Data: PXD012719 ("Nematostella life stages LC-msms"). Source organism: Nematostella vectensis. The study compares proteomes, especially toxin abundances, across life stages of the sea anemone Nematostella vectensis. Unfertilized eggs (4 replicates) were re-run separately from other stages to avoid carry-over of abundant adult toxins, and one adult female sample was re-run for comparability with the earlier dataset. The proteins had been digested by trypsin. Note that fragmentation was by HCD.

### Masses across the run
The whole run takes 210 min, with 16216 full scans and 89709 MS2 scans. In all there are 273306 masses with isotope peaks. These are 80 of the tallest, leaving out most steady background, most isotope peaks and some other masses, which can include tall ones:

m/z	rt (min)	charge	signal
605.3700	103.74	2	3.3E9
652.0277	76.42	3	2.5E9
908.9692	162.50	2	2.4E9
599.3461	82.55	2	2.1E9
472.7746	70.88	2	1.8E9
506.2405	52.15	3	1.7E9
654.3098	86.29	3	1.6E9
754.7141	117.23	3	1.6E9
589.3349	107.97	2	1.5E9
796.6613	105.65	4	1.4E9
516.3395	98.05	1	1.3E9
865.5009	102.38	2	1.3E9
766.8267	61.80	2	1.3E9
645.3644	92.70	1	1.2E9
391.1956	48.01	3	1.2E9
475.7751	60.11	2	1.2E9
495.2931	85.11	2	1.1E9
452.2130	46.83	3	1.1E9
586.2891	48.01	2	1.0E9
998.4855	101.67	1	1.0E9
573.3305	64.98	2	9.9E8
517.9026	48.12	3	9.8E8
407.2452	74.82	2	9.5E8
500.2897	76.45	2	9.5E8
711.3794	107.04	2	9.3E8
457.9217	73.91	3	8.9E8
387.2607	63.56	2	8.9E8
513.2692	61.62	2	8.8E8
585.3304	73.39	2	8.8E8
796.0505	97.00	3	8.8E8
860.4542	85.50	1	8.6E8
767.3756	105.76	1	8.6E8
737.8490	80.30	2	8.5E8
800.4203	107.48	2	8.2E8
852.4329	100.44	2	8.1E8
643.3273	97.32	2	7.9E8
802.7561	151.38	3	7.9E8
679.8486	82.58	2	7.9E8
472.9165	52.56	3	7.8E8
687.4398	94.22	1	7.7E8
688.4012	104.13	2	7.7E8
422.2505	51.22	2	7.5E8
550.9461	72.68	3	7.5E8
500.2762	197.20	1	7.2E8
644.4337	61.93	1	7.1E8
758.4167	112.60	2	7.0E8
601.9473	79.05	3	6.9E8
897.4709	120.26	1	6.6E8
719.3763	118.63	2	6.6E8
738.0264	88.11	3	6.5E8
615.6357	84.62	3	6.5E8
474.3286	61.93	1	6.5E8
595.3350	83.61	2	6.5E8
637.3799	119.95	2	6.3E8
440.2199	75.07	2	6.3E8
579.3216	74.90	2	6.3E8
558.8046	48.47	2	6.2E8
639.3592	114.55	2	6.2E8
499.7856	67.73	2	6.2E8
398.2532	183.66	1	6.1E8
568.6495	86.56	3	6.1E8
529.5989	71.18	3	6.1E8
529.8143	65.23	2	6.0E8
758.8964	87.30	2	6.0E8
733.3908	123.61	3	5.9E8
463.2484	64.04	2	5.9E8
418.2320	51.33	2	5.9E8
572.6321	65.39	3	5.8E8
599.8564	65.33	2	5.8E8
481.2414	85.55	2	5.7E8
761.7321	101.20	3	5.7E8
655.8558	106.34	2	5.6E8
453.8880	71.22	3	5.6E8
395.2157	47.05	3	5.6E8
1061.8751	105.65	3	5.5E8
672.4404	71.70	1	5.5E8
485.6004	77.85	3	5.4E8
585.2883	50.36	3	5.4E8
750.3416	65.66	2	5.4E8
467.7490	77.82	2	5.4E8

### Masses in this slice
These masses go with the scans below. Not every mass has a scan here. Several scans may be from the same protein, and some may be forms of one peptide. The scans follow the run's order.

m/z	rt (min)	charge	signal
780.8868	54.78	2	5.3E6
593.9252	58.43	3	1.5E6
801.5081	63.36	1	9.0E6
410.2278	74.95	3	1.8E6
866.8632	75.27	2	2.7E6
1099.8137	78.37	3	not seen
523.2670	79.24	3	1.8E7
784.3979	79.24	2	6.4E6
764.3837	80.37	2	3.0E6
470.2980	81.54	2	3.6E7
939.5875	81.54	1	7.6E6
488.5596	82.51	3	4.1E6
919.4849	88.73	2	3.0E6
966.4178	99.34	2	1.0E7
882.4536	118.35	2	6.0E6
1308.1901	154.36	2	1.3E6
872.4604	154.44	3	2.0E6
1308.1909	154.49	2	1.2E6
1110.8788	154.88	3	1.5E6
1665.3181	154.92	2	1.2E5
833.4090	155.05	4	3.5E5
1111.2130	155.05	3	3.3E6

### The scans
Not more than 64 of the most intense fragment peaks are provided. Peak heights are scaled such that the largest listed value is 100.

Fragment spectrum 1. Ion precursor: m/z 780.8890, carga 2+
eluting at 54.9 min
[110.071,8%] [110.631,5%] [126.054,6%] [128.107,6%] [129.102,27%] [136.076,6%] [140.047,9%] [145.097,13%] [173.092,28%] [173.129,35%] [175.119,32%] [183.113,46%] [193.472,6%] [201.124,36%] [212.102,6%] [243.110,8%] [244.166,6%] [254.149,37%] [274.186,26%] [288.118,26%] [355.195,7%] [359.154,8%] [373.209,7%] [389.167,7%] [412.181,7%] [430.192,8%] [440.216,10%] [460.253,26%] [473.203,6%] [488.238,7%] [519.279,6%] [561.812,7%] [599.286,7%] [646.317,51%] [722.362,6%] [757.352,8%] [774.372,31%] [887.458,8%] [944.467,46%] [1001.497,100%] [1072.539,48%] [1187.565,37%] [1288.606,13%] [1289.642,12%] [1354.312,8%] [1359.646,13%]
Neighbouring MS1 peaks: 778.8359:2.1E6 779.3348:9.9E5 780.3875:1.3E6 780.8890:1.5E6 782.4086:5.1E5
Peak assignments:
175.119  y1
274.186  y2
460.253  y4
646.317  y6
774.372  y7
887.458  y8
944.467  y9
1001.497  y10
1072.539  y11
1187.565  y12
1288.606  y13
1359.646  y14
201.124  b2
373.209  b4
488.238  b5
757.352  y7-NH3
183.113  b2-H2O
254.149  b3-H2O
355.195  b4-H2O
173.129  a2
244.166  a3
145.097  TA-CO internal
173.092  TA internal
288.118  ATD internal
359.154  ATDA internal
389.167  TATD internal
Peptide matches:
1. VTATDAGGLQGEGEVR picked at isotope +1 [0.99]

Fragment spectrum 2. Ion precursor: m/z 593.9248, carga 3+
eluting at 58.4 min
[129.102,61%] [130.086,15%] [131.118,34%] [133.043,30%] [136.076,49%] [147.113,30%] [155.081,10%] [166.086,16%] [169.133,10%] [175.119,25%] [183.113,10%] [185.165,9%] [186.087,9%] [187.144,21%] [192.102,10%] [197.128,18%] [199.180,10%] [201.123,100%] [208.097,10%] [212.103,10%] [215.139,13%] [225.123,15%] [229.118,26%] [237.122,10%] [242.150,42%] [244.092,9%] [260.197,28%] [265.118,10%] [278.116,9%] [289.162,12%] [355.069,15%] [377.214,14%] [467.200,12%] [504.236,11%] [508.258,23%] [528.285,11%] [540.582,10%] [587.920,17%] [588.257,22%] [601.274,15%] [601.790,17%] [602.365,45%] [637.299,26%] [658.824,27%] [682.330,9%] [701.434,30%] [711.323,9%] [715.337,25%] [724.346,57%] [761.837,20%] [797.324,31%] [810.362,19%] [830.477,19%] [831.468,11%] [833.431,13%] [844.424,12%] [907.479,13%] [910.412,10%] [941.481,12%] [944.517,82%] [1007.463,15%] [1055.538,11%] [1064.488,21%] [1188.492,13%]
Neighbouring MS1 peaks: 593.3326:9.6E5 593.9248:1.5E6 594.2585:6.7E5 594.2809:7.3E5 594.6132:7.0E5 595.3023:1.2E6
Peak assignments:
175.119  y1
377.214  y3
508.258  y4
637.299  y5
797.324  y6
910.412  y7
1007.463  y8
504.236  y8 2+
1064.488  y9
601.274  y10 2+
711.323  y12 2+
761.837  y13 2+
810.362  y14 2+
540.582  y14 3+
133.043  a1
587.920  parent-H2O 3+
588.257  parent-NH3 3+
136.076  immonium Y
Peptide matches:
1. C[+57.0215]PTGYHGPLC[+57.0215]EMTTR [0.99]

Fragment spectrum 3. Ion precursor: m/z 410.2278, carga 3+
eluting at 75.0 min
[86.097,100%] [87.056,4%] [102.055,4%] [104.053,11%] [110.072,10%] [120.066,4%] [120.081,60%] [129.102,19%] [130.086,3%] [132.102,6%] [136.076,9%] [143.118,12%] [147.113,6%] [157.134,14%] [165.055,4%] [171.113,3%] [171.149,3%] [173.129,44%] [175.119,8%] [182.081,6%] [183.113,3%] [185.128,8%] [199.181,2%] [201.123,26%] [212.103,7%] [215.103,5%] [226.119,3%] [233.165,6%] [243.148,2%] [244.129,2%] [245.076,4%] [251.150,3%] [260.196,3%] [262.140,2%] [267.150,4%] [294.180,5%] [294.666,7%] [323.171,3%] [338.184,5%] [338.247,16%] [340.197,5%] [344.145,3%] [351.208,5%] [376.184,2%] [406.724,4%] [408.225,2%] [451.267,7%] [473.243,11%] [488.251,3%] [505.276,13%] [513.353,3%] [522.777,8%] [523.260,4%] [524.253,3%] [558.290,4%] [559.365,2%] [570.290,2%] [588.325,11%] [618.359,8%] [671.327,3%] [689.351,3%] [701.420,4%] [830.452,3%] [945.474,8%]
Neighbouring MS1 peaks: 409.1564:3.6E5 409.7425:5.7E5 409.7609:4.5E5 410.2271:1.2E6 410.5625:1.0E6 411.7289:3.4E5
Peak assignments:
175.119  y1
338.184  y2
451.267  y3
588.325  y4
294.666  y4 2+
351.208  y5 2+
830.452  y6
945.474  y7
473.243  y7 2+
522.777  y8 2+
558.290  y9 2+
185.128  b2
406.724  y6-H2O 2+
157.134  a2
344.145  VDE internal
86.097  immonium L/I
102.055  immonium E
110.072  immonium H
136.076  immonium Y
Peptide matches:
1. LAVDELHIYR [0.99]

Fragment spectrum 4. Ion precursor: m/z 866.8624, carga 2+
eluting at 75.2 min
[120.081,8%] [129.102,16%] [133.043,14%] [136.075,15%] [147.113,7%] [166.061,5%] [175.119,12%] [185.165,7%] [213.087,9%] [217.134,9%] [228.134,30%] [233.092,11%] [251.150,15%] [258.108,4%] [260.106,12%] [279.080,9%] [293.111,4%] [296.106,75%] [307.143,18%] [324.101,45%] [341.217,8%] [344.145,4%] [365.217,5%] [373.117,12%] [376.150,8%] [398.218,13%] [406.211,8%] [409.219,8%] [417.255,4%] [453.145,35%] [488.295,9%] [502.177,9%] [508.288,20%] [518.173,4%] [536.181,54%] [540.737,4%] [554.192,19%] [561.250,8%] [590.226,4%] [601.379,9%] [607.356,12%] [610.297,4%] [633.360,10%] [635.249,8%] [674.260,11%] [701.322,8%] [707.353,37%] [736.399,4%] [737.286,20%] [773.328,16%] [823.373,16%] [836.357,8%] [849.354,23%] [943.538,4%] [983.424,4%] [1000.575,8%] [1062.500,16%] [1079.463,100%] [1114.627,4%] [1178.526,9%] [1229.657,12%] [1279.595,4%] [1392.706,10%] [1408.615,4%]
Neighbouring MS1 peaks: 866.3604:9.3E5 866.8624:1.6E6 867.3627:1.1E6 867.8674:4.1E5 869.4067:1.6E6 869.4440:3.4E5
Peak assignments:
147.113  y1
307.143  y2
406.211  y3
610.297  y5
707.353  y6
1079.463  y9
1178.526  y10
1408.615  y12
324.101  b2
453.145  b3
554.192  b4
129.102  y1-H2O
536.181  b4-H2O
635.249  b5-H2O
133.043  a1
296.106  a2
213.087  PD internal
260.106  VC[+57.0215] internal
293.111  YE internal
373.117  PDC[+57.0215] internal
561.250  PGFVC[+57.0215] internal
674.260  PDC[+57.0215]PGF internal
120.081  immonium F
136.075  immonium Y
Peptide matches:
1. C[+57.0215]YETVPDC[+57.0215]PGFVC[+57.0215]K picked at isotope +1 [0.99]

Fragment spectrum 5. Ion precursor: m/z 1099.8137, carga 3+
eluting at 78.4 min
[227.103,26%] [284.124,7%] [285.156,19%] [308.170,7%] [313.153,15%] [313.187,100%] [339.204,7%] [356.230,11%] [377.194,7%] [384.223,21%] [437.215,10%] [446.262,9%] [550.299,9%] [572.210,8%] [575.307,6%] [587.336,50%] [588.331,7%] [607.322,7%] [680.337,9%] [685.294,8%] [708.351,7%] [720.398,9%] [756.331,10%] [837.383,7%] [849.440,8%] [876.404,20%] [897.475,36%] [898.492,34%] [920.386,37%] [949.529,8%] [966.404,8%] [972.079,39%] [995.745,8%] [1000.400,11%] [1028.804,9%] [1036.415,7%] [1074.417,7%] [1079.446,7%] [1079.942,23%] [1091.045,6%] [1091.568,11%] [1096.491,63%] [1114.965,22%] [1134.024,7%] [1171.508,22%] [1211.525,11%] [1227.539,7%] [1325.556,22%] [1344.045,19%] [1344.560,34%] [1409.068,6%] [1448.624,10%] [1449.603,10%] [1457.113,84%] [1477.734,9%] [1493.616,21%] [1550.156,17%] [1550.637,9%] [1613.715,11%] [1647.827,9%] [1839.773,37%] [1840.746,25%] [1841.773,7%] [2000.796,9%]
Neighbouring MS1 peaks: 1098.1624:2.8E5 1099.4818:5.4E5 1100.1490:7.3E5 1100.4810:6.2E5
Peak assignments:
377.194  y3
587.336  y5
876.404  y7
1096.491  y9
1211.525  y10
1325.556  y11
1613.715  y13
1839.773  y15
920.386  y15 2+
1000.400  y16 2+
1079.446  y18 2+
1114.965  y19 2+
1171.508  y20 2+
1344.045  y23 2+
1457.113  y25 2+
313.187  b3
384.223  b4
356.230  a4
227.103  PE internal
284.124  PEG internal
285.156  VNA internal
572.210  PEGC[+57.0215]Q internal
685.294  PEGC[+57.0215]QL internal
1079.942  y18 2+ isotope
Peptide matches:
1. VVNAPEGC[+57.0215]QLASAC[+57.0215]PEC[+57.0215]KNDGYC[+57.0215]EPLMAR picked at isotope +1 [0.98]

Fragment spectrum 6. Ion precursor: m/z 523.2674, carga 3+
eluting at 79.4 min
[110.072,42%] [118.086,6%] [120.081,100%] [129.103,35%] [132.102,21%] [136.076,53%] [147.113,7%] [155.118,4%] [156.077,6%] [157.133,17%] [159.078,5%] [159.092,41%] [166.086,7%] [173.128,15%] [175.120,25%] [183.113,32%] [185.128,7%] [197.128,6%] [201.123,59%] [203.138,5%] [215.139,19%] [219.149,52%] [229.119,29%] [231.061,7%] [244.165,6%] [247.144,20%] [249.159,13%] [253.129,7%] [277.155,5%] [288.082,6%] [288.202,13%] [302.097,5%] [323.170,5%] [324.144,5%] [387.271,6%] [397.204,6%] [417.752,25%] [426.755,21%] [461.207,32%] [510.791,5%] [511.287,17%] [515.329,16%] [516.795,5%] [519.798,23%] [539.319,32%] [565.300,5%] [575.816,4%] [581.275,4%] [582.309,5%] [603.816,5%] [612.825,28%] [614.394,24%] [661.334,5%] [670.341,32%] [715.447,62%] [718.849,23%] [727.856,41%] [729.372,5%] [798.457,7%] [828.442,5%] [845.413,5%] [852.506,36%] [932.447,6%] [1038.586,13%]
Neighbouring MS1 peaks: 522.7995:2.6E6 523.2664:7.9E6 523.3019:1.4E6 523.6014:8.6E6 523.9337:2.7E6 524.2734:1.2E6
Peak assignments:
175.120  y1
288.202  y2
387.271  y3
515.329  y4
614.394  y5
715.447  y6
852.506  y7
426.755  y7 2+
1038.586  y8
519.798  y8 2+
612.825  y10 2+
670.341  y11 2+
727.856  y12 2+
229.119  b2
417.752  y7-H2O 2+
510.791  y8-H2O 2+
511.287  y8-NH3 2+
603.816  y10-H2O 2+
661.334  y11-H2O 2+
718.849  y12-H2O 2+
201.123  a2
231.061  DD internal
288.082  DDG internal
302.097  DGE internal
324.144  WH internal
110.072  immonium H
159.092  immonium W
Peptide matches:
1. LDDGEWHTVQVLR [0.99]

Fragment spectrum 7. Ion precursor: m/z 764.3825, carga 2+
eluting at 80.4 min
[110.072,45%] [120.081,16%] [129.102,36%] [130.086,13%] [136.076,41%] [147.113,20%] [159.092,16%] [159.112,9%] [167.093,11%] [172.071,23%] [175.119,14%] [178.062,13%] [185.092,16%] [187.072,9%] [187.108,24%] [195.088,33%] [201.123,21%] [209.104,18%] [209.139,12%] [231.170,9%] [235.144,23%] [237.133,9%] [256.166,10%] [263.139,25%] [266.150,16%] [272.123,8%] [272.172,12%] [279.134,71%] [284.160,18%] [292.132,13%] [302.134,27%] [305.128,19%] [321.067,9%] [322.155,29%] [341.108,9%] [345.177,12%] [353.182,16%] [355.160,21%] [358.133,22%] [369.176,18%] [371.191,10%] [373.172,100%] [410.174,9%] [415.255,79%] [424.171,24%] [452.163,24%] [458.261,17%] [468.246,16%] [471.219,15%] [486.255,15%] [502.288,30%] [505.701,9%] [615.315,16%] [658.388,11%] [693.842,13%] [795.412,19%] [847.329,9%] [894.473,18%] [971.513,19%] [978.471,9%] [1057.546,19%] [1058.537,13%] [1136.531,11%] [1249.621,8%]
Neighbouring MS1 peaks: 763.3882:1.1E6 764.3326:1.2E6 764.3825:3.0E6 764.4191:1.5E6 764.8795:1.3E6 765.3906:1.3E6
Peak assignments:
175.119  y1
272.172  y2
795.412  y7
894.473  y8
1057.546  y9
172.071  b1
358.133  b3
471.219  b4
341.108  b3-NH3
110.072  immonium H
136.076  immonium Y
Peptide matches:
1. [+43.0058]-QADLYVSEGLHPR [0.75]
2. anything else [0.25]

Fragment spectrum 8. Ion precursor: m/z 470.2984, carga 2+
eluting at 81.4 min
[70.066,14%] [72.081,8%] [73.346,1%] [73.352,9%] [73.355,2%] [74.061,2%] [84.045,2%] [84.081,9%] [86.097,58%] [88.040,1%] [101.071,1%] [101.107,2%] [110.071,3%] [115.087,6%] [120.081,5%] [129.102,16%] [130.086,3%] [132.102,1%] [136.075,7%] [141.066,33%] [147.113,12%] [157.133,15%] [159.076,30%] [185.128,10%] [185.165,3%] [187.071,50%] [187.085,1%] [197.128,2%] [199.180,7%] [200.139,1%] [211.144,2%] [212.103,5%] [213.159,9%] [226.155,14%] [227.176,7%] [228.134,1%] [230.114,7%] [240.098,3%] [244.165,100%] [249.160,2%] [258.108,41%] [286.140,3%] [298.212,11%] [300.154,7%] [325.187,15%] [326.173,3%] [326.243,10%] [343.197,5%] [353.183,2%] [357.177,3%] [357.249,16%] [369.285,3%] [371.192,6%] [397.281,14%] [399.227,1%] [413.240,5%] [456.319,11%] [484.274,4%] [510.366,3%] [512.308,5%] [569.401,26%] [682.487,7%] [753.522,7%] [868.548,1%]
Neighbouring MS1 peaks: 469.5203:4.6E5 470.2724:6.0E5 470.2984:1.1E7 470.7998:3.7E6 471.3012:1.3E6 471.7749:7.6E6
Peak assignments:
147.113  y1
244.165  y2
357.249  y3
456.319  y4
569.401  y5
682.487  y6
753.522  y7
868.548  y8
187.071  b2
258.108  b3
371.192  b4
484.274  b5
129.102  y1-H2O
130.086  y1-NH3
226.155  y2-H2O
240.098  b3-H2O
353.183  b4-H2O
159.076  a2
230.114  a3
343.197  a4
157.133  AL-CO internal
185.128  AL internal
185.165  LV-CO internal
199.180  LL-CO internal
211.144  IP internal
213.159  LV internal
227.176  LL internal
298.212  ALL internal
300.154  DAL internal
326.243  LLV internal
397.281  ALLV internal
413.240  DALL internal
70.066  immonium P
72.081  immonium V
84.081  immonium K-NH3
86.097  immonium L/I
88.040  immonium D
101.107  immonium K
Peptide matches:
1. ADALLVIPK [0.99]

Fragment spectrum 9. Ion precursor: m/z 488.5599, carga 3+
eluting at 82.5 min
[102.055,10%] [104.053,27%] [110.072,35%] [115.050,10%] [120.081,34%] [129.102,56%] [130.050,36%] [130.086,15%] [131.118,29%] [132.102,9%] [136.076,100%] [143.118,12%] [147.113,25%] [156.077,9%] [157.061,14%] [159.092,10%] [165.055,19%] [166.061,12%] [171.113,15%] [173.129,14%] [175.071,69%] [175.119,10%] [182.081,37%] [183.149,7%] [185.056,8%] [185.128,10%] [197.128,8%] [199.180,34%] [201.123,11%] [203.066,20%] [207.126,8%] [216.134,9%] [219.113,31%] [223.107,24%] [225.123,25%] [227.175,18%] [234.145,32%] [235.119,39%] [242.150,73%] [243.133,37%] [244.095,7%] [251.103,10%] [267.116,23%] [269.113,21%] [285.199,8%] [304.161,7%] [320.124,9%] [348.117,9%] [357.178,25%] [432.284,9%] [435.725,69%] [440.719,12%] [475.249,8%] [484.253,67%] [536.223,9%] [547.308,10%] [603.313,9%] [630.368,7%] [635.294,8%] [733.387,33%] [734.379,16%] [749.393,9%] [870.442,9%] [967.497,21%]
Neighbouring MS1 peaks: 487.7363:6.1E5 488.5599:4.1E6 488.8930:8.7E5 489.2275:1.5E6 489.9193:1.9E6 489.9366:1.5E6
Peak assignments:
147.113  y1
234.145  y2
432.284  y4
547.308  y5
733.387  y6
870.442  y7
435.725  y7 2+
967.497  y8
484.253  y8 2+
203.066  b2
129.102  y1-H2O
130.086  y1-NH3
216.134  y2-H2O
475.249  y8-H2O 2+
185.056  b2-H2O
348.117  b3-H2O
175.071  a2
223.107  SY-CO internal
235.119  PH internal
251.103  SY internal
536.223  PHWD internal
635.294  PHWDV internal
104.053  immonium M
110.072  immonium H
136.076  immonium Y
159.092  immonium W
Peptide matches:
1. DSYMPHWDVVSK [0.99]

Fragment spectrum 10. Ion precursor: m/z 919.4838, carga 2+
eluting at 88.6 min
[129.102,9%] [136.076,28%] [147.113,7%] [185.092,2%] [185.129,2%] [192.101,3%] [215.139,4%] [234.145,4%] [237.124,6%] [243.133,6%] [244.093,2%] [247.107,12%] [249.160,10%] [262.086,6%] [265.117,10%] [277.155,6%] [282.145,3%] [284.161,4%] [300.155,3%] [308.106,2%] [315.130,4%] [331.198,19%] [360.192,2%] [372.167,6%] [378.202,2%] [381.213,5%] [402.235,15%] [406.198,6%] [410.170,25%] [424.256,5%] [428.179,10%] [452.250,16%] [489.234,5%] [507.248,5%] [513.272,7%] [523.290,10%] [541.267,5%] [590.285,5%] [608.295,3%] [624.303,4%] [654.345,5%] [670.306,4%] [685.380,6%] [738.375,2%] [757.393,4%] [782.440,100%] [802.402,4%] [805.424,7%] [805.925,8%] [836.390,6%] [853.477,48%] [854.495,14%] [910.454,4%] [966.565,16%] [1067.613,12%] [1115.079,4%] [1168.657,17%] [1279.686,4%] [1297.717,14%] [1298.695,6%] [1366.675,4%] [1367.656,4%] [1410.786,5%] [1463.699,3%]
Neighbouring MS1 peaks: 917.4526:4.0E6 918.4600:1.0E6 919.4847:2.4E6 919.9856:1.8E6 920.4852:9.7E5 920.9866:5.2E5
Peak assignments:
147.113  y1
234.145  y2
331.198  y3
402.235  y4
685.380  y7
782.440  y8
853.477  y9
966.565  y10
1067.613  y11
1168.657  y12
1297.717  y13
1410.786  y14
265.117  b2
428.179  b3
541.267  b4
670.306  b5
129.102  y1-H2O
1279.686  y13-H2O
247.107  b2-H2O
410.170  b3-H2O
237.124  a2
513.272  a4
185.092  PS internal
185.129  IA internal
215.139  TI internal
243.133  IE internal
249.160  YI-CO internal
277.155  YI internal
282.145  PPS internal
284.161  PSV internal
360.192  TYI-H2O internal
378.202  TYI internal
381.213  PPSV internal
406.198  YIE internal
452.250  PPSVA internal
507.248  TYIE internal
136.076  immonium Y
Peptide matches:
1. YTYIETTIAPPSVAPSK [0.99]

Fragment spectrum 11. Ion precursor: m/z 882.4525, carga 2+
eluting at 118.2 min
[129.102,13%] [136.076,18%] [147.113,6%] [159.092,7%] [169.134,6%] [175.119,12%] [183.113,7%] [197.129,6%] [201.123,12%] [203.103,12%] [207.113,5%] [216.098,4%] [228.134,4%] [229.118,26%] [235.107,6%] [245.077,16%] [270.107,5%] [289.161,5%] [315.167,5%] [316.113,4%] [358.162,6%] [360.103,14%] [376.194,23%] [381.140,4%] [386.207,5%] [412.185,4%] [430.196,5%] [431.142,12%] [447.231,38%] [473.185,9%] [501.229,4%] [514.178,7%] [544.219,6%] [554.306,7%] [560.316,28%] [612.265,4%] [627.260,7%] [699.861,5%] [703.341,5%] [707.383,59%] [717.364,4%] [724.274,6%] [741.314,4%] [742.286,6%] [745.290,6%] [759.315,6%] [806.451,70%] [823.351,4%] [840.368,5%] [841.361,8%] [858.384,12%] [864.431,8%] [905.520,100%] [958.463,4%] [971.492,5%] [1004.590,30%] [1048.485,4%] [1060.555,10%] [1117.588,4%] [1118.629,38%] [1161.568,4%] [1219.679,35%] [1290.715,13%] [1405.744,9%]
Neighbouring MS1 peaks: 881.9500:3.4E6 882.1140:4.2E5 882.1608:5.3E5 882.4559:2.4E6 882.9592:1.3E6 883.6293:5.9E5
Peak assignments:
175.119  y1
289.161  y2
376.194  y3
447.231  y4
560.316  y5
707.383  y6
806.451  y7
905.520  y8
1004.590  y9
1118.629  y10
1219.679  y11
1290.715  y12
1405.744  y13
229.118  b2
358.162  b3
473.185  b4
544.219  b5
759.315  b7
858.384  b8
627.260  b6-H2O
742.286  b7-NH3
840.368  b8-H2O
841.361  b8-NH3
201.123  a2
216.098  TN internal
245.077  DE internal
315.167  TNV internal
316.113  EDA internal
360.103  DED internal
431.142  DEDA internal
Peptide matches:
1. LDEDATNVVVFLASNR picked at isotope +1 [0.99]

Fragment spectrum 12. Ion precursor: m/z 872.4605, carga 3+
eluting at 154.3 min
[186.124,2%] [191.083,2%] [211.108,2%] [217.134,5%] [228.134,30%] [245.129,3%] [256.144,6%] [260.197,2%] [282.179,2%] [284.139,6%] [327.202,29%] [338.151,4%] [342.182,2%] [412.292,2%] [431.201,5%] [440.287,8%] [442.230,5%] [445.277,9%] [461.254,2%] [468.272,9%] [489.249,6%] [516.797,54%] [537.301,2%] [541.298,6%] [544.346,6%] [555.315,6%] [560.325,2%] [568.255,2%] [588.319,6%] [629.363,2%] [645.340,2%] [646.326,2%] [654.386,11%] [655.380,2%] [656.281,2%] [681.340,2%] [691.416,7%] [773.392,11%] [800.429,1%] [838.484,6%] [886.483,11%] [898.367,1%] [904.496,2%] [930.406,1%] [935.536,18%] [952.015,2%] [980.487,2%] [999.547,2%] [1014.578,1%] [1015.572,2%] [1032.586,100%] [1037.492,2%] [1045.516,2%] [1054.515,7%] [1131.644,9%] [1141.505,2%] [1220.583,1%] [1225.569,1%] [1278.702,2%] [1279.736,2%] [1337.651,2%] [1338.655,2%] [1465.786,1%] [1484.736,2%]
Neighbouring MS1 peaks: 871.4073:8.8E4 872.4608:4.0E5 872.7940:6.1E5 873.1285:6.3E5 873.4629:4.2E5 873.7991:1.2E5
Peak assignments:
260.197  y2
445.277  y4
544.346  y5
691.416  y6
838.484  y7
935.536  y8
468.272  y8 2+
1032.586  y9
516.797  y9 2+
1131.644  y10
228.134  b2
327.202  b3
440.287  b4
555.315  b5
654.386  b6
1054.515  b10
1337.651  b12
1015.572  y9-NH3
211.108  b2-NH3
537.301  b5-H2O
1037.492  b10-NH3
412.292  a4
217.134  PF-CO internal
245.129  PF internal
256.144  PW-CO internal
284.139  PW internal
342.182  PPF internal
442.230  NVID internal
489.249  PPFF internal
588.319  PPFFV internal
645.340  PPFFVG internal
1338.655  b12 isotope
Peptide matches:
1. INVIDVNDNGPWFVPPFFVGQIK [0.99]

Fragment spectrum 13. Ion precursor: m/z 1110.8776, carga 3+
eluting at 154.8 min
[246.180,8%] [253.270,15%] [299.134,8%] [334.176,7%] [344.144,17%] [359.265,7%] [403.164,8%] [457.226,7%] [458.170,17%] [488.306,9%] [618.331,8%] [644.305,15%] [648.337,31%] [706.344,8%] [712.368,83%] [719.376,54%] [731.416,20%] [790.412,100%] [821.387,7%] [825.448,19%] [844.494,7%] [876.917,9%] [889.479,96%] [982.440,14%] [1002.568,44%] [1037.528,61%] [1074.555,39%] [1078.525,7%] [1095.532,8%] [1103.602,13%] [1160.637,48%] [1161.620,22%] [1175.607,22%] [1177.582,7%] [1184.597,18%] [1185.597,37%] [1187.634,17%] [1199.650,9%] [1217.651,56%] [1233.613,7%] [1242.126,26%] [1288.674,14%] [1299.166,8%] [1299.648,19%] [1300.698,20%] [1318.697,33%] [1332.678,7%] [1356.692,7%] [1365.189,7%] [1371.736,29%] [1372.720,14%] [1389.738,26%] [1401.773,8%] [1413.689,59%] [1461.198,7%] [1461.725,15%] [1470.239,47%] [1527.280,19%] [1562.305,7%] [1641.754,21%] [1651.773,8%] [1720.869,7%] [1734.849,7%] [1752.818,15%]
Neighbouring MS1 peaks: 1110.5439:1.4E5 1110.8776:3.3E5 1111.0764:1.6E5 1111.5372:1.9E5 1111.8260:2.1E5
Peak assignments:
712.368  y6
825.448  y7
1037.528  y9
1184.597  y10
1641.754  y14
821.387  y14 2+
334.176  b3
1185.597  y10 isotope
Peptide matches:
1. SVFLDGFGPLQIGGVSNPNMDFPDIPYTGFK picked at isotope +1 [0.50]
2. anything else [0.50]

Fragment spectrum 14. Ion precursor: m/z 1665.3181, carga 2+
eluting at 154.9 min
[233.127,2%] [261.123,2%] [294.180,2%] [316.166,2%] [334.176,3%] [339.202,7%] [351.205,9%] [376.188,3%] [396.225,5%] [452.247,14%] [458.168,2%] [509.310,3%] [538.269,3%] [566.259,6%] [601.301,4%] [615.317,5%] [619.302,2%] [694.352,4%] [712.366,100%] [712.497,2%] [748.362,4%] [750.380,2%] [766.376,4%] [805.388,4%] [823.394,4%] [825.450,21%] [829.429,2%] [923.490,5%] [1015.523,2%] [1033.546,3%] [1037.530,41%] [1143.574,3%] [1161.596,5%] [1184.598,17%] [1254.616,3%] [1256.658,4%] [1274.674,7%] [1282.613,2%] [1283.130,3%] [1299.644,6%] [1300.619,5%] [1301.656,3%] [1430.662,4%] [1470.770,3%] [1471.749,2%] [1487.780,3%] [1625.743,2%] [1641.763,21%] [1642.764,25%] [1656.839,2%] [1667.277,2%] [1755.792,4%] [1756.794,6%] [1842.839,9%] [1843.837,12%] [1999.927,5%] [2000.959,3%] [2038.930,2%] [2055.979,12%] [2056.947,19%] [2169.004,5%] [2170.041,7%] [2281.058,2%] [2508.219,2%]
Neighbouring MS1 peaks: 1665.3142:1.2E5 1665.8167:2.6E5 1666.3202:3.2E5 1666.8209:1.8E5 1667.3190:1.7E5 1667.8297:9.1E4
Peak assignments:
294.180  y2
351.205  y3
452.247  y4
615.317  y5
712.366  y6
825.450  y7
1037.530  y9
1184.598  y10
1299.644  y11
1430.662  y12
1641.763  y14
1755.792  y15
1842.839  y16
2055.979  y19
2169.004  y20
1282.613  y24 2+
334.176  b3
619.302  b6
766.376  b7
823.394  b8
1033.546  b10
1161.596  b11
1274.674  b12
1487.780  b15
694.352  y6-H2O
2038.930  y19-NH3
316.166  b3-H2O
601.301  b6-H2O
748.362  b7-H2O
805.388  b8-H2O
1015.523  b10-H2O
1143.574  b11-H2O
1256.658  b12-H2O
1470.770  b15-NH3
233.127  PY-CO internal
261.123  PY internal
339.202  PLQ internal
376.188  FLD internal
396.225  GPLQ internal
458.168  PNMD internal
509.310  PLQIG internal
566.259  PYTGF internal
1642.764  y14 isotope
1756.794  y15 isotope
1843.837  y16 isotope
Peptide matches:
1. SVFLDGFGPLQIGGVSNPNMDFPDIPYTGFK [0.99]

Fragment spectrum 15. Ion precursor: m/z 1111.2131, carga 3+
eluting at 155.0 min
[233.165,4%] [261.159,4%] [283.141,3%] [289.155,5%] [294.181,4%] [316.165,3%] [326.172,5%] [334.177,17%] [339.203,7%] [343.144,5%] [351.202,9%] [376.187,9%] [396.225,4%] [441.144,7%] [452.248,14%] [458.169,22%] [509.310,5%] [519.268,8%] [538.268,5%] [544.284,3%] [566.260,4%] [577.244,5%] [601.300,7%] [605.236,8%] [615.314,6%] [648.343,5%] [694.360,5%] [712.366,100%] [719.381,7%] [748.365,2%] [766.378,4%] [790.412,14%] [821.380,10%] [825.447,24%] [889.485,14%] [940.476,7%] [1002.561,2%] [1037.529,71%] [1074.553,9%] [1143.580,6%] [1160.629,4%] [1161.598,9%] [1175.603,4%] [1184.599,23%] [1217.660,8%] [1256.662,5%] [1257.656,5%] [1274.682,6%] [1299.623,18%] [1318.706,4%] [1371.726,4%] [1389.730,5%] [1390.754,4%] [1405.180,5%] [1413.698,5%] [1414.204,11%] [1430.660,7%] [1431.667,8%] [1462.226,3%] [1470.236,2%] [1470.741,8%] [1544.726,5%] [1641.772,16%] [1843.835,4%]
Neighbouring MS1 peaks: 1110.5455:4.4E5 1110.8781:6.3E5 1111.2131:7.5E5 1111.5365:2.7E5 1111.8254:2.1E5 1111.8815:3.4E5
Peak assignments:
294.181  y2
351.202  y3
452.248  y4
615.314  y5
712.366  y6
825.447  y7
940.476  y8
1037.529  y9
519.268  y9 2+
1184.599  y10
1299.623  y11
1430.660  y12
1544.726  y13
1641.772  y14
821.380  y14 2+
334.177  b3
766.378  b7
1161.598  b11
1274.682  b12
694.360  y6-H2O
316.165  b3-H2O
544.284  b5-H2O
601.300  b6-H2O
748.365  b7-H2O
1143.580  b11-H2O
1256.662  b12-H2O
1257.656  b12-NH3
1470.741  b15-NH3
233.165  FL-CO internal
261.159  FL internal
326.172  PDI internal
339.203  PLQ internal
343.144  PNM internal
376.187  FLD internal
396.225  GPLQ internal
458.169  PNMD internal
509.310  PLQIG internal
566.260  PYTGF internal
605.236  PNMDF internal
1431.667  y12 isotope
Peptide matches:
1. SVFLDGFGPLQIGGVSNPNMDFPDIPYTGFK picked at isotope +2 [0.90]
2. SVFLDGFGPLQIGGVSN[+0.9840]PNMDFPDIPYTGFK picked at isotope +1 [0.10]
A deamidated peptide is hard to tell from a heavier isotope of the unmodified one.

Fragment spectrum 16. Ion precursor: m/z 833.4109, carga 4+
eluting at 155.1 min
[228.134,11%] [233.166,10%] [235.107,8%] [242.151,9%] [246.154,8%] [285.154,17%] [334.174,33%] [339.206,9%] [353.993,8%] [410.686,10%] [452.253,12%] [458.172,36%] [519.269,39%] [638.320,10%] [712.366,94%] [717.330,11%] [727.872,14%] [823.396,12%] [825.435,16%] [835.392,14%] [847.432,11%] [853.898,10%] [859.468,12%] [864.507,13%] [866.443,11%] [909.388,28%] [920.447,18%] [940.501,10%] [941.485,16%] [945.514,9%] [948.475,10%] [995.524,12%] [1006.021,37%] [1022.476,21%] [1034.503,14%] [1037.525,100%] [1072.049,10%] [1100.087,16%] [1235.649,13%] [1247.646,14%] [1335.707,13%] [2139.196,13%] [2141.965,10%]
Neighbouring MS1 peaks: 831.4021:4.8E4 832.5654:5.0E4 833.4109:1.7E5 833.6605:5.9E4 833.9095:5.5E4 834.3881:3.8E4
Peak assignments:
452.253  y4
712.366  y6
825.435  y7
1037.525  y9
519.269  y9 2+
334.174  b3
823.396  b8
920.447  b9
228.134  IGG internal
242.151  LQ internal
458.172  PNMD internal
Peptide matches:
1. SVFLDGFGPLQIGGVSNPNMDFPDIPYTGFK picked at isotope +1 [0.55]
2. anything else [0.45]

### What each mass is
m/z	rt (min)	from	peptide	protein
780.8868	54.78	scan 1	VTATDAGGLQGEGEVR picked at isotope +1	Cadherin 1 (A0A4Y6A8A5)
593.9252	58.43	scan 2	C[+57.0215]PTGYHGPLC[+57.0215]EMTTR	Cadherin 1 (A0A4Y6A8A5)
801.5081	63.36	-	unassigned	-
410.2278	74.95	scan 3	LAVDELHIYR	Cadherin 1 (A0A4Y6A8A5)
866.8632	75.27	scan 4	C[+57.0215]YETVPDC[+57.0215]PGFVC[+57.0215]K picked at isotope +1	Cadherin 1 (A0A4Y6A8A5)
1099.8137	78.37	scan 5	VVNAPEGC[+57.0215]QLASAC[+57.0215]PEC[+57.0215]KNDGYC[+57.0215]EPLMAR picked at isotope +1	Cadherin 1 (A0A4Y6A8A5)
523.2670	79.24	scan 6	LDDGEWHTVQVLR	Cadherin 1 (A0A4Y6A8A5)
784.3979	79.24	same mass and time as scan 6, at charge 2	LDDGEWHTVQVLR	Cadherin 1 (A0A4Y6A8A5)
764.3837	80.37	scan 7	[+43.0058]-QADLYVSEGLHPR (uncertain)	Uncharacterized protein (A7RLY5), if the peptide is right
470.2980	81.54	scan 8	ADALLVIPK	Uncharacterized protein (A7RLY5)
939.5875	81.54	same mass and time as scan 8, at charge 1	ADALLVIPK	Uncharacterized protein (A7RLY5)
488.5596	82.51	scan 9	DSYMPHWDVVSK	Cadherin 1 (A0A4Y6A8A5)
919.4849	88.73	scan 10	YTYIETTIAPPSVAPSK	Cadherin 1 (A0A4Y6A8A5)
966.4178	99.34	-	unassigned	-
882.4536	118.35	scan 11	LDEDATNVVVFLASNR picked at isotope +1	Cadherin 1 (A0A4Y6A8A5)
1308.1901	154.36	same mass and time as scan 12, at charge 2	INVIDVNDNGPWFVPPFFVGQIK	Cadherin 1 (A0A4Y6A8A5)
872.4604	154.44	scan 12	INVIDVNDNGPWFVPPFFVGQIK	Cadherin 1 (A0A4Y6A8A5)
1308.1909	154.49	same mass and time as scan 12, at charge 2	INVIDVNDNGPWFVPPFFVGQIK	Cadherin 1 (A0A4Y6A8A5)
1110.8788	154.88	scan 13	SVFLDGFGPLQIGGVSNPNMDFPDIPYTGFK picked at isotope +1 (uncertain)	Cadherin 1 (A0A4Y6A8A5), if the peptide is right
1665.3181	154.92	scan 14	SVFLDGFGPLQIGGVSNPNMDFPDIPYTGFK	Cadherin 1 (A0A4Y6A8A5)
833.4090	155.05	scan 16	SVFLDGFGPLQIGGVSNPNMDFPDIPYTGFK picked at isotope +1 (uncertain)	Cadherin 1 (A0A4Y6A8A5), if the peptide is right
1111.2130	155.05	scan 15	SVFLDGFGPLQIGGVSNPNMDFPDIPYTGFK picked at isotope +2	Cadherin 1 (A0A4Y6A8A5)

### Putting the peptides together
- Scans 1, 2, 3, 4, 5, 6, 9, 10, 11, 12, 14 and 15: 11 peptides of Cadherin 1 (A0A4Y6A8A5). These scans cover residues 3182-3220, 3486-3497, 3594-3622, 3704-3716, 3758-3788, 3809-3837, 3901-3916, 4221-4237 and 4298-4307 of its 4356 residues. Scans 13 and 16 may belong here too.